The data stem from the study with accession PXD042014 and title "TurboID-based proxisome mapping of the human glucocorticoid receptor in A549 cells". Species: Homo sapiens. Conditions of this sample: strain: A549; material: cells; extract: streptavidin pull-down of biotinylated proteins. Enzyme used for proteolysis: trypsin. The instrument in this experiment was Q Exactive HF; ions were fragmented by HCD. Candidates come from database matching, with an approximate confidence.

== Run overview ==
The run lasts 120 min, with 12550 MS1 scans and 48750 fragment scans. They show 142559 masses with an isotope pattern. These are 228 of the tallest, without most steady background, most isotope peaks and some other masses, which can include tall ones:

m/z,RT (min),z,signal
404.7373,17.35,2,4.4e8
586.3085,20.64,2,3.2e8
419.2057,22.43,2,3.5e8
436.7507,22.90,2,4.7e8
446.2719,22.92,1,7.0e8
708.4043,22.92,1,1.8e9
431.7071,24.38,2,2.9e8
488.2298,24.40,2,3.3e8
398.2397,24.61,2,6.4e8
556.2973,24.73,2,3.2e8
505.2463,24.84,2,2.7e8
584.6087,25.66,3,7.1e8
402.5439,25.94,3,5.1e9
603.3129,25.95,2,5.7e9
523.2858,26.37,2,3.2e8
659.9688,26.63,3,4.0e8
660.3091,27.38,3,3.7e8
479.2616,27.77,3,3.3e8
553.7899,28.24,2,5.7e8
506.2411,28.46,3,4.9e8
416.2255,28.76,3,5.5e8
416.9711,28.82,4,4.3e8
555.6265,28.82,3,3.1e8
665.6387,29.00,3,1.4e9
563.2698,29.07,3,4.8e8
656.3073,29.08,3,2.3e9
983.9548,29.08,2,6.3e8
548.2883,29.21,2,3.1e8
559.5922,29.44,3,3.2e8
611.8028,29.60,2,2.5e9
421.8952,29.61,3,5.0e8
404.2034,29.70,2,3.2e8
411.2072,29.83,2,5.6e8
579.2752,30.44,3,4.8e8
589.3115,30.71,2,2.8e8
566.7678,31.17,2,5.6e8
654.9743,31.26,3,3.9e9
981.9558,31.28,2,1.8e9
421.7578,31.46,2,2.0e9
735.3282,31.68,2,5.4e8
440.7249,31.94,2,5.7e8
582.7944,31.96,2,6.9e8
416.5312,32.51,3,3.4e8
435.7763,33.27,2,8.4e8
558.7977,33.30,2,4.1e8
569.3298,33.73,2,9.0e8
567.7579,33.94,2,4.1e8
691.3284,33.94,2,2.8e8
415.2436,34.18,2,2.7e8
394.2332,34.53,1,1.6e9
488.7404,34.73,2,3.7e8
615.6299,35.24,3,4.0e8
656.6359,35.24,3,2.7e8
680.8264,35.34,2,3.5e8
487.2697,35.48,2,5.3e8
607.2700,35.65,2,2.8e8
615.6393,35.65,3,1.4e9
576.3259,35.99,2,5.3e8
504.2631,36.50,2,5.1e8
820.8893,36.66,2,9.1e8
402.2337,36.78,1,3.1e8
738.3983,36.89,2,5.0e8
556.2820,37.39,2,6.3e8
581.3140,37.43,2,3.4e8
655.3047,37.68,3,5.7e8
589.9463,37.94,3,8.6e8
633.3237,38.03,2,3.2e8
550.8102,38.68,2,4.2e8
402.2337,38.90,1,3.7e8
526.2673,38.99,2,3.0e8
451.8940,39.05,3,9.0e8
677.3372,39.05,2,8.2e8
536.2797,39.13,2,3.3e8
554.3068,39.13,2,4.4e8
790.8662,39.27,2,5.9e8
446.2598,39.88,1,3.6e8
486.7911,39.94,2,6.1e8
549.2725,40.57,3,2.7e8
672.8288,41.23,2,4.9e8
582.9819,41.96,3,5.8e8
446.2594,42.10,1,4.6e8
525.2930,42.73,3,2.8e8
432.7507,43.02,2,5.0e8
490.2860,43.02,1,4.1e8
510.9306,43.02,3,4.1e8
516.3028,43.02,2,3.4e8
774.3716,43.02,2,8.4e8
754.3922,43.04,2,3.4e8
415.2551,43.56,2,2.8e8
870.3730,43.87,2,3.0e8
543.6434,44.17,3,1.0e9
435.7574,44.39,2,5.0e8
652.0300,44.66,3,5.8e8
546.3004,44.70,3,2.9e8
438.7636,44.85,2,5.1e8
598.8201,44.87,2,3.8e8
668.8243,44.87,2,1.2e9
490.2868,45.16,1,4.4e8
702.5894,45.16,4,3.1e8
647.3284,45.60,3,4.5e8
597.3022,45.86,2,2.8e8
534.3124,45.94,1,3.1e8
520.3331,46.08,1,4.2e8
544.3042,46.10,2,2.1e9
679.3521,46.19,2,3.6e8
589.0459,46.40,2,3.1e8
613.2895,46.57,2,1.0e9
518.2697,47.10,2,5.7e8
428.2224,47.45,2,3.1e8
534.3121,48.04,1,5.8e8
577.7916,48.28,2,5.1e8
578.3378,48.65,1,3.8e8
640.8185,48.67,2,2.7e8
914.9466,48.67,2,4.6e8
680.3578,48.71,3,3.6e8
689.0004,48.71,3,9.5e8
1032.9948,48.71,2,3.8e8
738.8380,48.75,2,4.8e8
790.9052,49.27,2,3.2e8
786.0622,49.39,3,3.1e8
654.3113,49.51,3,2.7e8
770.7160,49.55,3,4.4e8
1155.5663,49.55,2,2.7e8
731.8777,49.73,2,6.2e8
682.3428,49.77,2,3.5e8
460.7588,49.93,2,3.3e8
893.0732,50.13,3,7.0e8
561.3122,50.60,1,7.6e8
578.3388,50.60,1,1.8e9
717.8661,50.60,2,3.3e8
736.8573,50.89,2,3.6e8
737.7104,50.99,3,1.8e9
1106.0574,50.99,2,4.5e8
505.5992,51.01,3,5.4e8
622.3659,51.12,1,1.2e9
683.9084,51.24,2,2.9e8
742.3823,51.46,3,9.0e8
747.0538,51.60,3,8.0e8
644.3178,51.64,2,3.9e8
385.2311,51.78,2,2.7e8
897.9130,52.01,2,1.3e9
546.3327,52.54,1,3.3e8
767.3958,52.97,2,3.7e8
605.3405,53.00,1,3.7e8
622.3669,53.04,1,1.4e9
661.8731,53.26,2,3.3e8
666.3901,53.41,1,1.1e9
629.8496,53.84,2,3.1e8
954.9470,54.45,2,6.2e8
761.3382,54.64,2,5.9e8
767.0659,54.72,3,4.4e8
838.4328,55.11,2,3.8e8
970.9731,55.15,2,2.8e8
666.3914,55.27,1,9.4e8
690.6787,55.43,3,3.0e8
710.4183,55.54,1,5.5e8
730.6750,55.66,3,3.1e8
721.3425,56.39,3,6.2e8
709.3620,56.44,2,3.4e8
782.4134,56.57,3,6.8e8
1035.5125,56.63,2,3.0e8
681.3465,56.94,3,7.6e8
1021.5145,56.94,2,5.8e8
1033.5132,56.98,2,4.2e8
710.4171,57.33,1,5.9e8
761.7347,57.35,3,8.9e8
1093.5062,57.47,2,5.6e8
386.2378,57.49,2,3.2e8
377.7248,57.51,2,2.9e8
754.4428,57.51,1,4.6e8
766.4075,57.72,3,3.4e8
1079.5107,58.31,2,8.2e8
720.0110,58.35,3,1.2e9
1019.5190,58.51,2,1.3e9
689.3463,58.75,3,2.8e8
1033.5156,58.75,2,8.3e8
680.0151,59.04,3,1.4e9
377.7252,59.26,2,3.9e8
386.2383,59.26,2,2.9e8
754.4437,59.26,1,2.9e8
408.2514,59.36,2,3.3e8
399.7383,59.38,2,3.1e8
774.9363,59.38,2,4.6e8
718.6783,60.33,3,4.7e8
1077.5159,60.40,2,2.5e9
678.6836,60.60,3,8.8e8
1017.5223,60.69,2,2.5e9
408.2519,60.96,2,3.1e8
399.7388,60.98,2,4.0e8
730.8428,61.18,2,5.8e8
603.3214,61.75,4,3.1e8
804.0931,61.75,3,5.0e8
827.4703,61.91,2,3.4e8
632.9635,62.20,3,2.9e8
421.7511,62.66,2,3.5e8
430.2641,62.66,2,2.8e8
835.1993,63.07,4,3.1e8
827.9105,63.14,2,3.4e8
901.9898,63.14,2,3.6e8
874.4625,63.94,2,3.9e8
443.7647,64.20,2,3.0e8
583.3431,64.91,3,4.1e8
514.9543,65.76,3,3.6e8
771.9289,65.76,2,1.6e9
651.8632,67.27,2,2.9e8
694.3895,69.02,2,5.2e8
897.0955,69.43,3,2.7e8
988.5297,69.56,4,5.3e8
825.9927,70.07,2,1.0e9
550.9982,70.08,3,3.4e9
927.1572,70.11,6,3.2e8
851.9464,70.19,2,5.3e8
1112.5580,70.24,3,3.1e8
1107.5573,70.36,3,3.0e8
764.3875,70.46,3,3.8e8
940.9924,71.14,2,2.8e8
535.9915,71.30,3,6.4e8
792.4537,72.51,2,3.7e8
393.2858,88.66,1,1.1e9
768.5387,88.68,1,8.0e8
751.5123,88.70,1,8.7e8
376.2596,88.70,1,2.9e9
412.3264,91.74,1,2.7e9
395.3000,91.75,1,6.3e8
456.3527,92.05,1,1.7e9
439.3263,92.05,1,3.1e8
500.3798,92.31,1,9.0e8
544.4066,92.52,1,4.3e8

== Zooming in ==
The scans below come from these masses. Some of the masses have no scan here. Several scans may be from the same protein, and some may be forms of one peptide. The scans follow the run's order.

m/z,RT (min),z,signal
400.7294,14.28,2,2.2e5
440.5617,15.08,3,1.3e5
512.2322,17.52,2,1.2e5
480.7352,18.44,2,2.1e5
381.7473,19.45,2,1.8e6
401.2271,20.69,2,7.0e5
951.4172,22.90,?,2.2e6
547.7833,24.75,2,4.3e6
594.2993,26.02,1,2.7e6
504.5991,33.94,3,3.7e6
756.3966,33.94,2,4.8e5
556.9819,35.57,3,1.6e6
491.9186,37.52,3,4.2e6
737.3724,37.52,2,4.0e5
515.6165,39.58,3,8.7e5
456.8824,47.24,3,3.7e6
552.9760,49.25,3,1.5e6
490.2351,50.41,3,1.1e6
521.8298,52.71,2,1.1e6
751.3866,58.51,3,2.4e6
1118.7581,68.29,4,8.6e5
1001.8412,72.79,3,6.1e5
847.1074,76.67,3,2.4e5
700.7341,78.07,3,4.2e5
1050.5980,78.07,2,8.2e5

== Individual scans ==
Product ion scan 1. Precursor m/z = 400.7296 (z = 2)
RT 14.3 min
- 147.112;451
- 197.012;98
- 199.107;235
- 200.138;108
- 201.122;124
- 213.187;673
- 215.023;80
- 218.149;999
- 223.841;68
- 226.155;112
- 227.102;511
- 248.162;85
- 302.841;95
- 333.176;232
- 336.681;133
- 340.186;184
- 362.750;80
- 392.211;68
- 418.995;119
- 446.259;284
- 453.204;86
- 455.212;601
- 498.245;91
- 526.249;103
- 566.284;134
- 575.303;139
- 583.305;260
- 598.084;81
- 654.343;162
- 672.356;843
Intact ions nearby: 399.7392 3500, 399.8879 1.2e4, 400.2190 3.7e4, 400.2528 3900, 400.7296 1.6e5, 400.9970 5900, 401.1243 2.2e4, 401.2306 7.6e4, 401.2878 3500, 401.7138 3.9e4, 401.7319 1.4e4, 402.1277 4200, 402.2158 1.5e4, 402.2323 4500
Ion assignments: 147.11 = y1; 200.14 = y2-H2O; 201.12 = y2-NH3; 218.15 = y2; 226.16 = b2; 227.10 = b4-NH3^2; 336.68 = y6^2; 392.21 = p-NH3^2; 455.21 = internal-PDEL; 526.25 = internal-PDELA; 566.28 = b5-NH3; 575.30 = y5; 583.31 = b5; 654.34 = b6; 672.36 = y6
Proposed peptide: KPDELAK
How sure: 0.90
Alternative assignments: none close

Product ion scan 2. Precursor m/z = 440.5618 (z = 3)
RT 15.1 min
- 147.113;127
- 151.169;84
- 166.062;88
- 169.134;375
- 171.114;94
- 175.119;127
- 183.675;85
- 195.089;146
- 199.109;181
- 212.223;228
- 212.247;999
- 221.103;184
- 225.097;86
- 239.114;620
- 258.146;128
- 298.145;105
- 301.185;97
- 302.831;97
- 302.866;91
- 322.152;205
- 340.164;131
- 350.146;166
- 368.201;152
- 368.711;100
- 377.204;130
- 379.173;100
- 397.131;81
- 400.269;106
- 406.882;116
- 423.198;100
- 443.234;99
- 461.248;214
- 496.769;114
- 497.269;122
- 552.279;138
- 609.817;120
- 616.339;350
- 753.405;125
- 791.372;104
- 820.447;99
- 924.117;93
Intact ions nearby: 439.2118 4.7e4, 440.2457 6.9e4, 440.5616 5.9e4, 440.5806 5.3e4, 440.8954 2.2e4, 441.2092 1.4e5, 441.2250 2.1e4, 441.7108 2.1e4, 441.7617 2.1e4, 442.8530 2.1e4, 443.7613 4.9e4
Ion assignments: 171.11 = a2; 175.12 = y1; 199.11 = b2; 368.20 = y6-H2O^2; 377.20 = y6^2; 400.27 = y3; 406.88 = y11^3; 461.25 = y8^2; 496.77 = y9^2; 497.27 = y9^2+i; 552.28 = y10-H2O^2; 609.82 = y11^2; 616.34 = y5; 753.41 = y6; 791.37 = b8
Proposed peptide: TPEAPAHSEKPR
How sure: 0.99
Alternative assignments: none close

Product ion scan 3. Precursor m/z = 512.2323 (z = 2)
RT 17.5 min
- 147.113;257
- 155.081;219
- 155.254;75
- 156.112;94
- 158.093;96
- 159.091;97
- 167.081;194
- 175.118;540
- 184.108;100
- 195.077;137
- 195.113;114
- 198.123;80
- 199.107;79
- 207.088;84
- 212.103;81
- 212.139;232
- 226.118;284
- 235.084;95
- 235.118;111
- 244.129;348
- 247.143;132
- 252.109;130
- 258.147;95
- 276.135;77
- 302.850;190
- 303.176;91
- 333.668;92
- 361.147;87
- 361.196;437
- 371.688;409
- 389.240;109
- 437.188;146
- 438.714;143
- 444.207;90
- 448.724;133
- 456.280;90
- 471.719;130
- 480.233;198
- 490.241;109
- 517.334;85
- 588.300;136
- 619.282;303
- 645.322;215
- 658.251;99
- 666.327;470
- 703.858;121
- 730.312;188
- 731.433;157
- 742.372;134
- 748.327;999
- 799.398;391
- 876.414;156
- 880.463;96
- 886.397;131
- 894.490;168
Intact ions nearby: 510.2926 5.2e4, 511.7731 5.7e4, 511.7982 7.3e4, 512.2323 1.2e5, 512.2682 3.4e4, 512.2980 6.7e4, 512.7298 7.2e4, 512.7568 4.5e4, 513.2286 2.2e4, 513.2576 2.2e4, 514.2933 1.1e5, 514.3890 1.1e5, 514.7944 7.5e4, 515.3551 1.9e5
Ion assignments: 158.09 = y1-NH3; 159.09 = immonium W; 175.12 = y1; 212.14 = b2-CH4SO; 276.14 = b2; 361.20 = y2; 438.71 = y6^2; 480.23 = p-CH4SO^2; 490.24 = y3; 619.28 = y4; 730.31 = y5-H2O; 748.33 = y5; 876.41 = y6
Proposed peptide: M(ox)KEEEWR
How sure: 0.99
Alternative assignments: none close

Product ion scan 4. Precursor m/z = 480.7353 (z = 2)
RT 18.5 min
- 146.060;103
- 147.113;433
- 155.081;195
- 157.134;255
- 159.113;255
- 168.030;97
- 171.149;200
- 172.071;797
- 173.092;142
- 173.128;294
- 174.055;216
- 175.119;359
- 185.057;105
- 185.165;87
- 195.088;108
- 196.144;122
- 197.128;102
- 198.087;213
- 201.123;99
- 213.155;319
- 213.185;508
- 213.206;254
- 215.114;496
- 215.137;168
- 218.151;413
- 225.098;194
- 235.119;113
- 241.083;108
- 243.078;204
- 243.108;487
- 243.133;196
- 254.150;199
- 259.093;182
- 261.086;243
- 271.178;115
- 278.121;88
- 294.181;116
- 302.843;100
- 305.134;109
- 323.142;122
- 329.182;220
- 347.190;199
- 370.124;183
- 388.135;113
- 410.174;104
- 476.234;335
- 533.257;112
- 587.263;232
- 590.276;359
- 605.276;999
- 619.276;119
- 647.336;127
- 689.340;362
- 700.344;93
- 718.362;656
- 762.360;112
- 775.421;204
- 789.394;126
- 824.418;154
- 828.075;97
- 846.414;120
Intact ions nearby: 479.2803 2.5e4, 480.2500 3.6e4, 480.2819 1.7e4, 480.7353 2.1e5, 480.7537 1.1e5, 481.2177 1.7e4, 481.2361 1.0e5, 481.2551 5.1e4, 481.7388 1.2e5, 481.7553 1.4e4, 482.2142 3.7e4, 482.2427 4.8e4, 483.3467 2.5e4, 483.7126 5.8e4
Ion assignments: 175.12 = y1; 215.11 = a2; 225.10 = b2-H2O; 243.11 = b2; 476.23 = y4; 533.26 = y5; 590.28 = y6; 718.36 = y7; 846.41 = y8
Proposed peptide: NQKGGM(ox)GPR
How sure: 0.90
Alternative assignments: none close

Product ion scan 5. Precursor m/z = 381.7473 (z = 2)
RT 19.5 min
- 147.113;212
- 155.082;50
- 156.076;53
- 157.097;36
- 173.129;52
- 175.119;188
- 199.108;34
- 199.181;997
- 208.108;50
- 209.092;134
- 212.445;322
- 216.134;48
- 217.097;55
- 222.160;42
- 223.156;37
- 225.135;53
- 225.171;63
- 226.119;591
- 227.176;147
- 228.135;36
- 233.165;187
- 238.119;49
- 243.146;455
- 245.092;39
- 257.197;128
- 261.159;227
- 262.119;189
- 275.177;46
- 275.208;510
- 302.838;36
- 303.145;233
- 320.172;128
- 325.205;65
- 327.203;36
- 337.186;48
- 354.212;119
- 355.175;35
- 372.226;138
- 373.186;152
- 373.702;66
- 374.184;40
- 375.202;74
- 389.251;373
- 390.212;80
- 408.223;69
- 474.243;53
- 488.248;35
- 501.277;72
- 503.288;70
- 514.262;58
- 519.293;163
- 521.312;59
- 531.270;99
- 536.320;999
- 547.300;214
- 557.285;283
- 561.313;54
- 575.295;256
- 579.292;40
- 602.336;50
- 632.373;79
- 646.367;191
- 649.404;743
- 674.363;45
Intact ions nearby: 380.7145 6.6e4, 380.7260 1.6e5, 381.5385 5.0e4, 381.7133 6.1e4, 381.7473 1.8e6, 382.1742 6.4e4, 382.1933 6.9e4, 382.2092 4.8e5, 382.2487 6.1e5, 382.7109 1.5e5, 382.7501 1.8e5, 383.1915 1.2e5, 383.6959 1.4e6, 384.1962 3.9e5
Ion assignments: 147.11 = y1; 228.14 = internal-IGG; 233.17 = a2; 243.15 = internal-GGK; 257.20 = y2-H2O; 261.16 = b2; 275.21 = y2; 325.21 = y6^2; 372.23 = y4-NH3; 375.20 = internal-FIGG; 389.25 = y4; 632.37 = y6-NH3; 649.40 = y6
Proposed peptide: LFIGGKK
How sure: 0.90
Alternative assignments: none close

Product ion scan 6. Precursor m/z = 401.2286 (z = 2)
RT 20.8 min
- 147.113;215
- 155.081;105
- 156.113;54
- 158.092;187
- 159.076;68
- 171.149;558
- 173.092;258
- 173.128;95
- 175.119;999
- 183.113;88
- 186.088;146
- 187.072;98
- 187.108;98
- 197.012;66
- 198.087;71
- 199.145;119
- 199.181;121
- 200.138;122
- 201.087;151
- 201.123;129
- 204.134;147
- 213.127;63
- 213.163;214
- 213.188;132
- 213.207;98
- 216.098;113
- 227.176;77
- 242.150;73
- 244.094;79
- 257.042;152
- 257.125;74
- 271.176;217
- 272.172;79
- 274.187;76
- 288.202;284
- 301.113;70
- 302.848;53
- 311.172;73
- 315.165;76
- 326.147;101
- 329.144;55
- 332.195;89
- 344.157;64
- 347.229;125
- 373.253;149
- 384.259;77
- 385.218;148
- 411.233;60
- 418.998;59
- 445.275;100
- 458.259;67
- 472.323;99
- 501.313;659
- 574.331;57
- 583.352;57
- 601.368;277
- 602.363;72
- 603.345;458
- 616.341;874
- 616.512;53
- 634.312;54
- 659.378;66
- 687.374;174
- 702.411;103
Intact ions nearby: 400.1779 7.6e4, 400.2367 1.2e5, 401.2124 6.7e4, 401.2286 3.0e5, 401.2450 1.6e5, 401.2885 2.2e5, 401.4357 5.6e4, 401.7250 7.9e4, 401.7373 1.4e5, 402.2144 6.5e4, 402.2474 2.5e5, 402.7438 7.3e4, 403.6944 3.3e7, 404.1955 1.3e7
Ion assignments: 158.09 = y1-NH3; 173.09 = a2; 175.12 = y1; 201.09 = b2; 274.19 = y2; 373.25 = y3; 472.32 = y4; 583.35 = y5-H2O; 601.37 = y5
Proposed peptide: AEEVVVR
How sure: 0.85
Alternative assignments: none close

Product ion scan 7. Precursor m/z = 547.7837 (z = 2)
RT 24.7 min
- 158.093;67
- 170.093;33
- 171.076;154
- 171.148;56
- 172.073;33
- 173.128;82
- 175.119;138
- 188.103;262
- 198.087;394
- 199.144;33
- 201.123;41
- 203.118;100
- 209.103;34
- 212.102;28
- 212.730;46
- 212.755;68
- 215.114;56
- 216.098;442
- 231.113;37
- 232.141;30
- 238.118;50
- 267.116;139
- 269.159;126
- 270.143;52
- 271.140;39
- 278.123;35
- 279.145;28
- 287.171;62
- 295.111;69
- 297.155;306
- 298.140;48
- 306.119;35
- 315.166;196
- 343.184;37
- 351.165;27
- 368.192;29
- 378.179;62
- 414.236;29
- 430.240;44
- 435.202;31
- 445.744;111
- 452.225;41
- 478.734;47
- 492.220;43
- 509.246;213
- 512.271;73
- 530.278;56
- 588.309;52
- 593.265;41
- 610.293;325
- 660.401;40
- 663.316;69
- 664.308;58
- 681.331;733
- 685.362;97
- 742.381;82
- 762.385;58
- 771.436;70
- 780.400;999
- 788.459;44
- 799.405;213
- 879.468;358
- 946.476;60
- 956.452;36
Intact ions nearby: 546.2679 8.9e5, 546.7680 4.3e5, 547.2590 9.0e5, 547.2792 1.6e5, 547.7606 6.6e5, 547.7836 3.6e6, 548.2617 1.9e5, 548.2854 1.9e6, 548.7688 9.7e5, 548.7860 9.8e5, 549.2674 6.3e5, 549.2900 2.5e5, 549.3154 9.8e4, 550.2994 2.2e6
Ion assignments: 158.09 = y1-NH3; 171.15 = internal-VV-CO; 173.13 = internal-TV-CO; 175.12 = y1; 188.10 = a2; 198.09 = b2-H2O; 199.14 = internal-VV; 201.12 = internal-TV; 215.11 = y2-NH3; 216.10 = b2; 232.14 = y2; 287.17 = a3; 297.16 = b3-H2O; 298.14 = b3-NH3; 315.17 = b3; 378.18 = y3-NH3; 414.24 = b4; 435.20 = y4-NH3; 452.23 = y4; 492.22 = y5-NH3; 509.25 = y5; 593.27 = y6-NH3; 610.29 = y6; 663.32 = y7-H2O; 664.31 = y7-NH3; 681.33 = y7; 762.39 = y8-H2O; 780.40 = y8; 879.47 = y9
Proposed peptide: NTVVATGGYGR
How sure: 0.99
Alternative assignments: none close

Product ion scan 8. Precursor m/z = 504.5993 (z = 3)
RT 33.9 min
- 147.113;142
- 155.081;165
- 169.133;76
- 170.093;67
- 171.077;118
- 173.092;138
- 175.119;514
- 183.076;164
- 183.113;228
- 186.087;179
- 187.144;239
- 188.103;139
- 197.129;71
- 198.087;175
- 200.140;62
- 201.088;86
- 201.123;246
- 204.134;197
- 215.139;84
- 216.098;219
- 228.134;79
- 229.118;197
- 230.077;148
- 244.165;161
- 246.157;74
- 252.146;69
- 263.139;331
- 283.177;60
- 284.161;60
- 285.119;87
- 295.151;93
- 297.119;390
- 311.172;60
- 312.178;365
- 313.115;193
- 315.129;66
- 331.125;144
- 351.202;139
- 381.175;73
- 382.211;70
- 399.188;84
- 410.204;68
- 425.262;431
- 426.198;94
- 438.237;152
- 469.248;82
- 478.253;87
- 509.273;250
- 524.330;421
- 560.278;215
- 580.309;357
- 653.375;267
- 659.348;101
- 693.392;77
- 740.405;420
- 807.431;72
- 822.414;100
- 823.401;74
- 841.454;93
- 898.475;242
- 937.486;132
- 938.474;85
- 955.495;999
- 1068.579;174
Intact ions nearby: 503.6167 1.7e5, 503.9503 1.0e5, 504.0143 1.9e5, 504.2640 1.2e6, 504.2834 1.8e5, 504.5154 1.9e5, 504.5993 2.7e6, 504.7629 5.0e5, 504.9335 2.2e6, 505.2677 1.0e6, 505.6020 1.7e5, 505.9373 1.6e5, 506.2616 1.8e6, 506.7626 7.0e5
Ion assignments: 175.12 = y1; 187.14 = internal-TL-CO; 188.10 = internal-NT-CO; 197.13 = internal-TL-H2O; 198.09 = internal-NT-H2O; 201.12 = a2; 215.14 = internal-TL; 216.10 = internal-NT; 228.13 = internal-LGG; 229.12 = b2; 230.08 = internal-DN; 295.15 = y2-NH3; 312.18 = y2; 313.12 = internal-DNT-H2O; 331.13 = internal-DNT; 425.26 = y3; 426.20 = b4-H2O; 469.25 = y9-H2O^2; 478.25 = y9^2; 524.33 = y4; 653.38 = y5; 740.41 = y6; 841.45 = y7; 898.48 = y8; 937.49 = y9-H2O; 938.47 = y9-NH3; 955.50 = y9; 1068.58 = y10
Proposed peptide: LDNTLGGTSEVIHR
How sure: 0.99
Alternative assignments: none close

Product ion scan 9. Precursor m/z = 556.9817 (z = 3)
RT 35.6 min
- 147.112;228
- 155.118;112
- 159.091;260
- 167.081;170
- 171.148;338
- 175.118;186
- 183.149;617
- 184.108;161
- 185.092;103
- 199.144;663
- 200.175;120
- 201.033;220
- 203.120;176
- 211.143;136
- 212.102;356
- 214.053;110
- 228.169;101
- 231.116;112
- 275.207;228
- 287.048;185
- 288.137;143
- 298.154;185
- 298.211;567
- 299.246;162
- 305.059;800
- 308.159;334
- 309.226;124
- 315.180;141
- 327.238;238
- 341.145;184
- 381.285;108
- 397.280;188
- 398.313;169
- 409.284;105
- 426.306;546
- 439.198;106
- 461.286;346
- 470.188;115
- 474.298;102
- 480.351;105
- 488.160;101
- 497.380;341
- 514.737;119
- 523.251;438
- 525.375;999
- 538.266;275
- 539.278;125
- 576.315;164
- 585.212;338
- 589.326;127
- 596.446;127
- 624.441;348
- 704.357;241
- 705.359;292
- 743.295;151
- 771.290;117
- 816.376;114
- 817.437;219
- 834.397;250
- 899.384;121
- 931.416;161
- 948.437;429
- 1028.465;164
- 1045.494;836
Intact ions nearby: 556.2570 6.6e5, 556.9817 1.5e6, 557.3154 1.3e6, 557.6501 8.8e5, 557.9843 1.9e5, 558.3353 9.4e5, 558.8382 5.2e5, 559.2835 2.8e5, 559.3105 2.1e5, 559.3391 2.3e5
Ion assignments: 147.11 = y1; 155.12 = b3-H2O^2; 159.09 = immonium W; 171.15 = internal-VV-CO; 184.11 = internal-PN-CO; 199.14 = internal-VV; 200.18 = a2; 211.14 = b2-NH3; 212.10 = internal-PN; 228.17 = b2; 275.21 = y2; 298.21 = internal-VVV; 299.25 = a3; 309.23 = b3-H2O; 315.18 = internal-WK; 327.24 = b3; 341.15 = internal-PNE; 397.28 = internal-VVVV; 398.31 = a4; 409.28 = b4-NH3; 426.31 = b4; 461.29 = y3; 470.19 = internal-PNEE; 488.16 = internal-NEED; 497.38 = a5; 514.74 = y8-NH3^2; 523.25 = y8^2; 525.38 = b5; 576.32 = y4; 585.21 = internal-PNEED; 596.45 = a6; 624.44 = b6; 705.36 = y5; 771.29 = internal-PNEEDW; 834.40 = y6; 931.42 = y7-NH3; 948.44 = y7; 1028.47 = y8-NH3; 1045.49 = y8
Proposed peptide: KVVVVVPNEEDWKK
How sure: 0.99
Alternative assignments: none close

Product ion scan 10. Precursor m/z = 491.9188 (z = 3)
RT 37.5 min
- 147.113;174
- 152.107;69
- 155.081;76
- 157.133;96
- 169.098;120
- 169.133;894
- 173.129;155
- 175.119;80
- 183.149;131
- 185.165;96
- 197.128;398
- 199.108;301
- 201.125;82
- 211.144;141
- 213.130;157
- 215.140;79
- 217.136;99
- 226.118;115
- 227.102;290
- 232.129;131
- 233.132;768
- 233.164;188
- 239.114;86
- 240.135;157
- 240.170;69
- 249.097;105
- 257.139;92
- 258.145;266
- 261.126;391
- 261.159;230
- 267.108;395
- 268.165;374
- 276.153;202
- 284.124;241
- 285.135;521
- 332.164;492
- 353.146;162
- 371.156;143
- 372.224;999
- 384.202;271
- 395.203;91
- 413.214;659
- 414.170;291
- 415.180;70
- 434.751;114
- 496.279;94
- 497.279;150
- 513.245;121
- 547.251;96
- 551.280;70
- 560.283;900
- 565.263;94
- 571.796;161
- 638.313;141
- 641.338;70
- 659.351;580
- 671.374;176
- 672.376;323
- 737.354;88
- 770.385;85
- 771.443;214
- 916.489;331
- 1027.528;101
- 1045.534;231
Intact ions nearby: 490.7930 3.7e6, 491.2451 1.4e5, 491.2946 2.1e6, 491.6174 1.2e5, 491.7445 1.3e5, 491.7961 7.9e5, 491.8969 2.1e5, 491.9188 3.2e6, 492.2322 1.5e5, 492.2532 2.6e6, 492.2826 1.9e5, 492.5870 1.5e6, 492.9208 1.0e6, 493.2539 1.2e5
Ion assignments: 147.11 = y1; 197.13 = b2-CH4SO; 233.13 = a2; 258.15 = y2-H2O; 261.13 = b2; 268.17 = b3-CH4SO; 276.15 = y2; 284.12 = internal-PEG; 332.16 = b3; 371.16 = internal-PEGS; 384.20 = internal-VFH; 395.20 = y3-H2O; 413.21 = y3; 513.25 = internal-VFHE; 551.28 = b6-CH4SO; 560.28 = y4; 571.80 = y10^2; 638.31 = b7-CH4SO; 641.34 = y5-H2O; 659.35 = y5; 916.49 = y8; 1027.53 = y9-H2O; 1045.53 = y9
Proposed peptide: M(ox)IAPEGSLVFHEK
How sure: 0.99
Alternative assignments: none close

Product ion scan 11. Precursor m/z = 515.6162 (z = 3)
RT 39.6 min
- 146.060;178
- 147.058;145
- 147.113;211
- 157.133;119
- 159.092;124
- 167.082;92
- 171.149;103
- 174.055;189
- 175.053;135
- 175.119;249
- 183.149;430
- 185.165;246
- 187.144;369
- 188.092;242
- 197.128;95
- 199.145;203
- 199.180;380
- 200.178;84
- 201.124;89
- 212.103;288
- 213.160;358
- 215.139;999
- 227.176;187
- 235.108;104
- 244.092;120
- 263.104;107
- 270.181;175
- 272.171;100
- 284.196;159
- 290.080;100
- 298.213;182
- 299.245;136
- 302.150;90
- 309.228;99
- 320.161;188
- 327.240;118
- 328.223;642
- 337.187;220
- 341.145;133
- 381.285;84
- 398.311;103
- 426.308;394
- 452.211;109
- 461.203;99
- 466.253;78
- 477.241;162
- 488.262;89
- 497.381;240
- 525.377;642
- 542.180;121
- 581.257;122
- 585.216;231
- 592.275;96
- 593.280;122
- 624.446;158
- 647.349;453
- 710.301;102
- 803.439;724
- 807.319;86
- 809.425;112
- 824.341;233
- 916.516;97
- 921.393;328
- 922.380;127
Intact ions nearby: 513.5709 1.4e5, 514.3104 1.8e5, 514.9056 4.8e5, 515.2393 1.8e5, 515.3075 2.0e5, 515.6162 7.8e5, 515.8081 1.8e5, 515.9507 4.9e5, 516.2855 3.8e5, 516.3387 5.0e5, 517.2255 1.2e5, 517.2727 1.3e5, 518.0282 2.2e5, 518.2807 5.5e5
Compared with scan 9, this peptide measures about 124.10 Da lighter. Recurring here: scan 9's b3, b4, b5, b6 and y1. Shifted by that mass: that scan's y3 to 337.19 (y2 here), y4 to 452.21 (y3 here), y5 to 581.26 (y4 here), y6 to 710.30 (y5 here), y7 to 824.34 (y6 here).
Ion assignments: 147.11 = y1; 159.09 = immonium W; 200.18 = a2; 298.21 = internal-VVV; 299.25 = a3; 309.23 = b3-H2O; 320.16 = y2-NH3; 327.24 = b3; 337.19 = y2; 341.15 = internal-PNE; 398.31 = a4; 426.31 = b4; 452.21 = y3; 461.20 = y7^2; 497.38 = a5; 525.38 = b5; 581.26 = y4; 585.22 = internal-PNEED; 624.45 = b6; 710.30 = y5; 807.32 = y6-NH3; 824.34 = y6; 921.39 = y7
Proposed peptide: KVVVVVPNEEDW(kyn)K
How sure: 0.90
Alternative assignments: none close

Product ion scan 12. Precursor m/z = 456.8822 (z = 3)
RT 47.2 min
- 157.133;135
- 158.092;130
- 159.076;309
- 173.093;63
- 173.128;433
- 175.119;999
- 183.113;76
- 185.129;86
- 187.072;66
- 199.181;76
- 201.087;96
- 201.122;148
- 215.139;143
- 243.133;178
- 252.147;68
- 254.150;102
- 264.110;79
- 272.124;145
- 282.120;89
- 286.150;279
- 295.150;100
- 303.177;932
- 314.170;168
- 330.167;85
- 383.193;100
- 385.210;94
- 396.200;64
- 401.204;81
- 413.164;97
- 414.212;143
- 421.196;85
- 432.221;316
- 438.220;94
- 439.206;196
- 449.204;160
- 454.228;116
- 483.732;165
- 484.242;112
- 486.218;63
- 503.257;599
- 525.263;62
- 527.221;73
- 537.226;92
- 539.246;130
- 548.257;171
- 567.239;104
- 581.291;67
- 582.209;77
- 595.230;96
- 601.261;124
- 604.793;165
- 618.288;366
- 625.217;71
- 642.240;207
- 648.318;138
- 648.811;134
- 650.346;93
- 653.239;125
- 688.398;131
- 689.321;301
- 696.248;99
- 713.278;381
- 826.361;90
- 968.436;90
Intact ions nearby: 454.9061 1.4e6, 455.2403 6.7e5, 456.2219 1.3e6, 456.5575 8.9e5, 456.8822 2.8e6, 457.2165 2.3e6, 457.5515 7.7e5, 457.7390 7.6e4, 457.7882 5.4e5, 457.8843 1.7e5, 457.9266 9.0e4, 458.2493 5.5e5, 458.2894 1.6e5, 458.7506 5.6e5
Ion assignments: 157.13 = internal-AI-CO; 158.09 = y1-NH3; 159.08 = b2; 173.09 = internal-EA-CO; 173.13 = internal-SL-CO; 175.12 = y1; 183.11 = internal-SL-H2O; 185.13 = internal-AI; 201.09 = internal-EA; 201.12 = internal-SL; 215.14 = internal-LE-CO; 243.13 = internal-LE; 254.15 = b3-H2O; 272.12 = internal-EAA; 286.15 = y2-NH3; 303.18 = y2; 314.17 = internal-LEA; 330.17 = internal-SLE; 383.19 = b4-H2O; 385.21 = internal-LEAA; 401.20 = b4; 414.21 = y3-H2O; 432.22 = y3; 449.20 = y8^2; 454.23 = b5-H2O; 503.26 = y4; 525.26 = b6-H2O; 625.22 = y5-NH3; 642.24 = y5; 696.25 = y6-NH3; 713.28 = y6; 826.36 = y7; 968.44 = y9
Proposed peptide: ASLEAAIADAEQR plus an aluminium ion in place of three protons (+23.958 Da), site not determined
How sure: 0.90
Alternative assignments: none close

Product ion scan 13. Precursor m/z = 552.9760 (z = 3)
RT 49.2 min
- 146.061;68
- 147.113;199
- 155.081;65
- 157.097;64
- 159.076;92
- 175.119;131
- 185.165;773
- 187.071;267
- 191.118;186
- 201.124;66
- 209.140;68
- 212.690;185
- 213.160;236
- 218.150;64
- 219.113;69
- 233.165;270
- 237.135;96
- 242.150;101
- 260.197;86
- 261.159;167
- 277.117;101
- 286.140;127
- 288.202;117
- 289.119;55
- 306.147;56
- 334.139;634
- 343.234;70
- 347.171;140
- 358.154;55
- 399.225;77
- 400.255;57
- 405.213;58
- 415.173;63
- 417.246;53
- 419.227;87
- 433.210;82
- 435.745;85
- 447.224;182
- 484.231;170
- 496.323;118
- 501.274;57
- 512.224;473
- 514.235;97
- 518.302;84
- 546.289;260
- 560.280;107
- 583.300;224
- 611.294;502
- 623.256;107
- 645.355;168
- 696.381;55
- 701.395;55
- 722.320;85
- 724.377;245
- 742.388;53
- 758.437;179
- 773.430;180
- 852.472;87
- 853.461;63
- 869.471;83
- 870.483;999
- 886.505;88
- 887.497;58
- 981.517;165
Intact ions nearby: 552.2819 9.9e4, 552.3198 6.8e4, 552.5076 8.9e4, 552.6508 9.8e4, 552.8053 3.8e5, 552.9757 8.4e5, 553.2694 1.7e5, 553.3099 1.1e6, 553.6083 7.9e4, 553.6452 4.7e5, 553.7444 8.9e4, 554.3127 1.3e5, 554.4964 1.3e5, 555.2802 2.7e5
Ion assignments: 147.11 = y1; 185.17 = a2; 213.16 = b2; 260.20 = y2; 286.14 = internal-VGE; 334.14 = internal-GEF; 399.23 = b4; 415.17 = internal-GGYH; 433.21 = internal-VGEF; 435.75 = y8^2; 447.22 = internal-GEFL; 496.32 = y4; 512.22 = internal-PGGYH; 546.29 = b5; 611.29 = internal-PGGYHV; 773.43 = y7; 853.46 = y8-NH3; 870.48 = y8
Proposed peptide: IVGEFLQPGGYHVLK
How sure: 0.99
Alternative assignments: none close

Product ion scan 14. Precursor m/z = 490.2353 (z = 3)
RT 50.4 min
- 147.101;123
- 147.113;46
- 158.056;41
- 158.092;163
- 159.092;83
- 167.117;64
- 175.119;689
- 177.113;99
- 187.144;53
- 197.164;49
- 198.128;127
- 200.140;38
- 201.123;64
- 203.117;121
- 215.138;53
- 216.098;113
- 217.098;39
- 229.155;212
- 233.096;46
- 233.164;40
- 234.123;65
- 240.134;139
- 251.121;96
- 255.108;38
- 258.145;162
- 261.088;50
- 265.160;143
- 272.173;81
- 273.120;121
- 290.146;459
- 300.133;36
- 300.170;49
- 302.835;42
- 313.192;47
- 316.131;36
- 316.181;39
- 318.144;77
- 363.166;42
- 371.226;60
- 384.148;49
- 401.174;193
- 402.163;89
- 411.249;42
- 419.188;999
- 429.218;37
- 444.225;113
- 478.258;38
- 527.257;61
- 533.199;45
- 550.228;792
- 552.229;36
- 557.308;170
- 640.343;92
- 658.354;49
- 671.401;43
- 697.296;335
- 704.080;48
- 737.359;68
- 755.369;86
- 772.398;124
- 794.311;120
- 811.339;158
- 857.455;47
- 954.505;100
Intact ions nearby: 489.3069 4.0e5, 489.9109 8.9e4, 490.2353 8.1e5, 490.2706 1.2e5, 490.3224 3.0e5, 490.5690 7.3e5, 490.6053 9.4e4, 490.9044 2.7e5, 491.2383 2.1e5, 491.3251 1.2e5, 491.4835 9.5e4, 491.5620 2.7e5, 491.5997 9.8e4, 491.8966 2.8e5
Ion assignments: 158.09 = y1-NH3; 159.09 = immonium W; 175.12 = y1; 187.14 = internal-LT-CO; 215.14 = internal-LT; 216.10 = internal-TN; 233.10 = internal-ME-CO; 240.13 = b2-H2O; 258.15 = b2; 261.09 = internal-ME; 272.17 = internal-WL-CO; 273.12 = y2-NH3; 290.15 = y2; 300.17 = internal-WL; 316.13 = internal-EW; 363.17 = internal-TNF; 401.17 = y3-H2O; 402.16 = y3-NH3; 419.19 = y3; 444.23 = b3; 533.20 = y4-NH3; 550.23 = y4; 557.31 = b4; 640.34 = b5-H2O; 658.35 = b5; 697.30 = y5; 755.37 = b6-NH3; 772.40 = b6; 794.31 = y6-NH3; 811.34 = y6
Proposed peptide: KEWLTNFMEDR
How sure: 0.99
Alternative assignments: none close

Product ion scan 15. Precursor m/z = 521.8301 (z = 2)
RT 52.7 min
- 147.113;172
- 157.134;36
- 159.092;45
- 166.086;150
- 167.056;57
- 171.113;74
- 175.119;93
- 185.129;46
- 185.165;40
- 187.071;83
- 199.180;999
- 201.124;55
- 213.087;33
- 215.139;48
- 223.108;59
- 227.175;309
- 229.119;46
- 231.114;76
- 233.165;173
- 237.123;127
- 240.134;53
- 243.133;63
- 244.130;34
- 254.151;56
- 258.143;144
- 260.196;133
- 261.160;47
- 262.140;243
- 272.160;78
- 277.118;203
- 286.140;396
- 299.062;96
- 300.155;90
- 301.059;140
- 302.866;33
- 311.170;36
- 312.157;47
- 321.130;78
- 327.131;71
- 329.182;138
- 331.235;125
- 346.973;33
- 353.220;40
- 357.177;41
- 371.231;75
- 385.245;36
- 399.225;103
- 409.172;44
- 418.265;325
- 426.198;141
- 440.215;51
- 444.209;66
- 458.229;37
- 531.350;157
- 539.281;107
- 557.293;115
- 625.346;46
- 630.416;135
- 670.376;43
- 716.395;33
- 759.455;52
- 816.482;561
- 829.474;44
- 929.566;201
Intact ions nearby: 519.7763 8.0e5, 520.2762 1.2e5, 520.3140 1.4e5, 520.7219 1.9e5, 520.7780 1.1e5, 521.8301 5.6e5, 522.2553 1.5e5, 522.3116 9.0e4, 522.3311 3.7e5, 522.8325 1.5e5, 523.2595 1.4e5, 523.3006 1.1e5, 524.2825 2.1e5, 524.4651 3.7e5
Ion assignments: 147.11 = y1; 157.13 = internal-AL-CO; 171.11 = internal-LG; 185.13 = internal-AL; 187.07 = internal-GE; 199.18 = a2; 201.12 = internal-IS; 227.18 = b2; 229.12 = internal-EV; 254.15 = internal-ISA-H2O; 260.20 = y2; 272.16 = internal-ISA; 286.14 = internal-GEV; 300.16 = internal-LGE; 331.24 = y3; 371.23 = y7-H2O^2; 385.25 = internal-ISAL; 399.23 = internal-LGEV; 418.27 = y4; 531.35 = y5; 630.42 = y6; 759.46 = y7; 816.48 = y8; 929.57 = y9
Proposed peptide: ILGEVISALK
How sure: 0.99
Alternative assignments: none close

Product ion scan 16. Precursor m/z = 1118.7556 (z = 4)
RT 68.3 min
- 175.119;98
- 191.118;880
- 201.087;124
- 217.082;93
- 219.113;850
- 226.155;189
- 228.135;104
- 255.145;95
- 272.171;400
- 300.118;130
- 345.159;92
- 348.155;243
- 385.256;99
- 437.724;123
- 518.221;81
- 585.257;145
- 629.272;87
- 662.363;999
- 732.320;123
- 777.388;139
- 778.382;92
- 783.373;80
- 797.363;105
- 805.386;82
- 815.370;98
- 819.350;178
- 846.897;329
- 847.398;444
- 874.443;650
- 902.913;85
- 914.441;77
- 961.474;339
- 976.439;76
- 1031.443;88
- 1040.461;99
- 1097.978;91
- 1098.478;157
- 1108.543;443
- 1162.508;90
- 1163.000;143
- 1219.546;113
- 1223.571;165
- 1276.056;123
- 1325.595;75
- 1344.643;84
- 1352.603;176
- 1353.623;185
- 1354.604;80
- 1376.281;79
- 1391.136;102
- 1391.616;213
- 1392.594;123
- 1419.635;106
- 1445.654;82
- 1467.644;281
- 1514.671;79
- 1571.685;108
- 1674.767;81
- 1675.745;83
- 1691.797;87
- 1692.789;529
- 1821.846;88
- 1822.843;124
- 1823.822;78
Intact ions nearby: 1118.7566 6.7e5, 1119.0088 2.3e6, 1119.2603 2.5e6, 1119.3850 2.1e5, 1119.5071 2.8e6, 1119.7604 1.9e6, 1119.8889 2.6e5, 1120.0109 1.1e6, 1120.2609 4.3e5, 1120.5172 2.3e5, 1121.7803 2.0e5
Ion assignments: 175.12 = y1; 191.12 = a2; 201.09 = internal-AE; 217.08 = internal-ES; 219.11 = b2; 226.16 = internal-PK; 228.14 = internal-NL; 255.15 = y2-NH3; 272.17 = y2; 300.12 = internal-SPD; 345.16 = internal-MVN; 348.16 = b3; 385.26 = y3; 437.72 = y8^2; 518.22 = b5-H2O; 662.36 = y6; 732.32 = y19^3; 777.39 = y7; 846.90 = y15^2; 847.40 = y15^2+i; 874.44 = y8; 902.91 = b16-H2O^2; 961.47 = y9; 1040.46 = y18^2; 1097.98 = y19^2; 1098.48 = y19^2+i; 1108.54 = y10; 1223.57 = y11; 1276.06 = y22^2; 1325.60 = y23^2; 1352.60 = y12; 1445.65 = b13; 1467.64 = y13; 1674.77 = b15-NH3; 1691.80 = b15; 1692.79 = y15; 1821.85 = y16; 1822.84 = b16
Proposed peptide: FAESTEISELSHNFVMVNLEDEEEPKDEDFSPDGGYIPR
How sure: 0.99
Alternative assignments: none close

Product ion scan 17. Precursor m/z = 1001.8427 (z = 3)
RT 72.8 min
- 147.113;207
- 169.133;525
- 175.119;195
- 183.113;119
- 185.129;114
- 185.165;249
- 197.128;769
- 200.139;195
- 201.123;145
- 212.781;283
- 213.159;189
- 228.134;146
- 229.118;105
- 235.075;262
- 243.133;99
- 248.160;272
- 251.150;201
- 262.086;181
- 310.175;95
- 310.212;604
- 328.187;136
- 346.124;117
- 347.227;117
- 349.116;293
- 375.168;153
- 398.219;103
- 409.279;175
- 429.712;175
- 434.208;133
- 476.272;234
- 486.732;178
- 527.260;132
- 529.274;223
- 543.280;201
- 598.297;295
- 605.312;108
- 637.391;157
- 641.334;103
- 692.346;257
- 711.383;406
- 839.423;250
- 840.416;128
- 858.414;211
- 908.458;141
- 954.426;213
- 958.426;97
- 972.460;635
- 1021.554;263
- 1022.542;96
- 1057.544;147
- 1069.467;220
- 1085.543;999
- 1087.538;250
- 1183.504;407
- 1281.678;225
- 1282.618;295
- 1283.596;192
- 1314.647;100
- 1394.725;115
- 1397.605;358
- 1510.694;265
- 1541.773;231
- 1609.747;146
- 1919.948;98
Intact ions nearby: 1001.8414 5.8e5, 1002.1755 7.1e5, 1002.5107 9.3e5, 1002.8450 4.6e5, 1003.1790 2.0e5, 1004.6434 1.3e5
Ion assignments: 147.11 = y1; 169.13 = internal-PV-CO; 183.11 = internal-VT-H2O; 185.13 = internal-AL; 185.17 = internal-VL-CO; 197.13 = internal-PV; 200.14 = internal-NI-CO; 201.12 = internal-VT; 213.16 = internal-VL; 228.13 = internal-NI; 229.12 = internal-LD; 248.16 = y2; 251.15 = b2; 262.09 = internal-M(ox)N; 310.21 = internal-IPV; 328.19 = internal-VLD; 346.12 = internal-SEE; 347.23 = y3; 375.17 = internal-LM(ox)N; 398.22 = b3; 409.28 = internal-PVLV; 429.71 = b7^2; 476.27 = y4; 486.73 = b8^2; 527.26 = b4; 543.28 = b9^2; 598.30 = b5; 605.31 = y5; 637.39 = internal-PVLVLD; 641.33 = b11^2; 692.35 = y6; 711.38 = b6; 839.42 = y7; 840.42 = b7-H2O; 858.41 = b7; 908.46 = b8-CH4SO; 954.43 = y8; 972.46 = b8; 1057.54 = a9; 1069.47 = y9; 1085.54 = b9; 1183.50 = y10; 1281.68 = b11; 1397.61 = y12; 1510.69 = y13; 1609.75 = y14
Proposed peptide: LHFEALM(ox)NIPVLVLDVNDDFSEEVTK
How sure: 0.99
Alternative assignments: none close

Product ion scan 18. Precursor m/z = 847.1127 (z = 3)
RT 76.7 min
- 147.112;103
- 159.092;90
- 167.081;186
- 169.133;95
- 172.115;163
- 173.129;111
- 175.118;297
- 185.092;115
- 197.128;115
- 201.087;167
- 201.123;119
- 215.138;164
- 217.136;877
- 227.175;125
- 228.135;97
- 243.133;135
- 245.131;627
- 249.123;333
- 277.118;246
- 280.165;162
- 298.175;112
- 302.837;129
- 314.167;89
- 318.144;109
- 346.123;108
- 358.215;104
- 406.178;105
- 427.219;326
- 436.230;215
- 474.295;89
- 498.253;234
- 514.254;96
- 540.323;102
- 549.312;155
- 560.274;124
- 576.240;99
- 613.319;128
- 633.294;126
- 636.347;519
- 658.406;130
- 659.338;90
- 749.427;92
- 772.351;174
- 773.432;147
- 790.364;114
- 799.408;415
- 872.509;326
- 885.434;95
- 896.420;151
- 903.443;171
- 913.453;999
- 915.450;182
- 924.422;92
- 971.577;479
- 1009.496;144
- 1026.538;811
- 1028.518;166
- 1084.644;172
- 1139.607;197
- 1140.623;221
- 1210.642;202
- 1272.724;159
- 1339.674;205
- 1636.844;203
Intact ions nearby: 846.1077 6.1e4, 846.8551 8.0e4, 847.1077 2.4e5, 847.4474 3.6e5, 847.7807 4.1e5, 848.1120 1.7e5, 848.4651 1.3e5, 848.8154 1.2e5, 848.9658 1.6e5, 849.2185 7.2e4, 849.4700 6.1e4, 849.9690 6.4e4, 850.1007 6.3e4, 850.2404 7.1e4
Ion assignments: 167.08 = internal-PS-H2O; 173.13 = internal-SL-CO; 175.12 = y1; 185.09 = internal-PS; 197.13 = internal-IT-H2O; 201.09 = internal-EA; 201.12 = internal-SL; 215.14 = internal-IT; 217.14 = a2; 227.18 = internal-II; 228.14 = internal-LN; 243.13 = internal-LE; 245.13 = b2; 280.17 = internal-SLP-H2O; 298.18 = internal-SLP; 346.12 = internal-TED; 358.22 = b3; 427.22 = internal-PSLE; 436.23 = y3; 498.25 = internal-PSLEA; 549.31 = y4; 636.35 = y5; 772.35 = b7-H2O; 790.36 = b7; 799.41 = y6; 885.43 = b8-H2O; 896.42 = y7-NH3; 903.44 = b8; 913.45 = y7; 1009.50 = y8-NH3; 1026.54 = y8; 1139.61 = y9; 1210.64 = y10; 1339.67 = y11; 1636.84 = y14
Proposed peptide: MIITEDSLPSLEAILNYSIFNR
How sure: 0.99
Alternative assignments: none close

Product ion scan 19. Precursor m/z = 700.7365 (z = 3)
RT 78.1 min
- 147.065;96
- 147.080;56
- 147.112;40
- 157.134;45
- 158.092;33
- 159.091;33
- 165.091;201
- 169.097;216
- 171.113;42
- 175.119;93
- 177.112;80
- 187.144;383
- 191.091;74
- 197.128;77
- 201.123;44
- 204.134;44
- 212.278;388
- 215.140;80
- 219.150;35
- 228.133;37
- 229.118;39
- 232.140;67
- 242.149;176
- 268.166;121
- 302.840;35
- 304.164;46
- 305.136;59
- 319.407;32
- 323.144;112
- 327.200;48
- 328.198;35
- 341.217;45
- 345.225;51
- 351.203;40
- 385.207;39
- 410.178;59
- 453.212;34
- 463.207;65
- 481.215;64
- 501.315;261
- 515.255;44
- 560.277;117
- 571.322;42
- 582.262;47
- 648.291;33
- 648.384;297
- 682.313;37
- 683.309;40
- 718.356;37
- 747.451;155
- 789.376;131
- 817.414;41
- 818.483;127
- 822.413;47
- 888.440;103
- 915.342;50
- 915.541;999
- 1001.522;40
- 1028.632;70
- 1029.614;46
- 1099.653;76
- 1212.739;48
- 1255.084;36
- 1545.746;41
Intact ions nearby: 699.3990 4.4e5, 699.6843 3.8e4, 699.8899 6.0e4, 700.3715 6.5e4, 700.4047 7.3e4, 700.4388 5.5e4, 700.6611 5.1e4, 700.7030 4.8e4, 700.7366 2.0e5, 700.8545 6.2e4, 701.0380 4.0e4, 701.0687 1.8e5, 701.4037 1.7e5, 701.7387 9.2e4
Ion assignments: 158.09 = y1-NH3; 169.10 = internal-PA; 171.11 = internal-AV; 175.12 = y1; 201.12 = internal-DL-CO; 229.12 = internal-DL; 232.14 = y2; 242.15 = b3; 268.17 = internal-PAV; 304.16 = internal-VFG; 327.20 = internal-GVLG; 328.20 = y3-NH3; 341.22 = internal-GVLA; 345.23 = y3; 385.21 = internal-LDGV; 501.32 = y5; 571.32 = internal-PAVFGV; 648.38 = y6; 747.45 = y7; 789.38 = b8; 818.48 = y8; 888.44 = b9; 915.54 = y9; 1001.52 = b10; 1028.63 = y10; 1099.65 = y11; 1212.74 = y12
Proposed peptide: AAVFDLDGVLALPAVFGVLGR
How sure: 0.99
Alternative assignments: none close

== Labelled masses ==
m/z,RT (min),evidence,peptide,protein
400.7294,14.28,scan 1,KPDELAK,SPATS2L
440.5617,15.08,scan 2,TPEAPAHSEKPR,SPATS2L
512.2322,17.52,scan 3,M(ox)KEEEWR,SIN3A
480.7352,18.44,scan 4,NQKGGM(ox)GPR,ATG7
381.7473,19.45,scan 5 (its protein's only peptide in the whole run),LFIGGKK,UGCG (rests on one peptide)
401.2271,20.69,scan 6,AEEVVVR,ITGB4
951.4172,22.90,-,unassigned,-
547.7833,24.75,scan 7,NTVVATGGYGR,SDHA
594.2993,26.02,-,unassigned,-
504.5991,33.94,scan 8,LDNTLGGTSEVIHR,SIN3A
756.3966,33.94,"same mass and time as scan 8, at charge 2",LDNTLGGTSEVIHR,SIN3A
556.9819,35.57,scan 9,KVVVVVPNEEDWKK,HNRNPUL2
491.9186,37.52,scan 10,M(ox)IAPEGSLVFHEK,PITPNB
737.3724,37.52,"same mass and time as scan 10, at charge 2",M(ox)IAPEGSLVFHEK,PITPNB
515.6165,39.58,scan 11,KVVVVVPNEEDW(kyn)K,HNRNPUL2
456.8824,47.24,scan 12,"ASLEAAIADAEQR plus an aluminium ion in place of three protons (+23.958 Da), site not determined",KRT8 (or a close relative)
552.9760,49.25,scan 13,IVGEFLQPGGYHVLK,SQLE
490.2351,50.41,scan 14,KEWLTNFMEDR,TOP2A (or a close relative)
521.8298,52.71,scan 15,ILGEVISALK,PDLIM5
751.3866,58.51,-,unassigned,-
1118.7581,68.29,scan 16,FAESTEISELSHNFVMVNLEDEEEPKDEDFSPDGGYIPR,TXNDC12
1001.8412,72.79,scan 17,LHFEALM(ox)NIPVLVLDVNDDFSEEVTK,DGUOK
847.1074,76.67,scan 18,MIITEDSLPSLEAILNYSIFNR,MORC4
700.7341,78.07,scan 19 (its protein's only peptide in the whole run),AAVFDLDGVLALPAVFGVLGR,EPHX2 (rests on one peptide)
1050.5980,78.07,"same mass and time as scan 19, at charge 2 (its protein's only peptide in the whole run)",AAVFDLDGVLALPAVFGVLGR,EPHX2 (rests on one peptide)

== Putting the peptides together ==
- Scans 1 and 2: 2 peptides of SPATS2-like protein (SPATS2L, Q9NUQ6). These scans cover residues 209-215 and 498-509 of its 558 residues.
- Scans 3 and 8: 2 peptides of Paired amphipathic helix protein Sin3a (SIN3A, Q96ST3). These scans cover residues 653-666 and 701-707 of its 1273 residues.
- Scans 9 and 11: 2 peptides of Heterogeneous nuclear ribonucleoprotein U-like protein 2 (HNRNPUL2, Q1KMD3). These scans cover residues 558-571 of its 747 residues.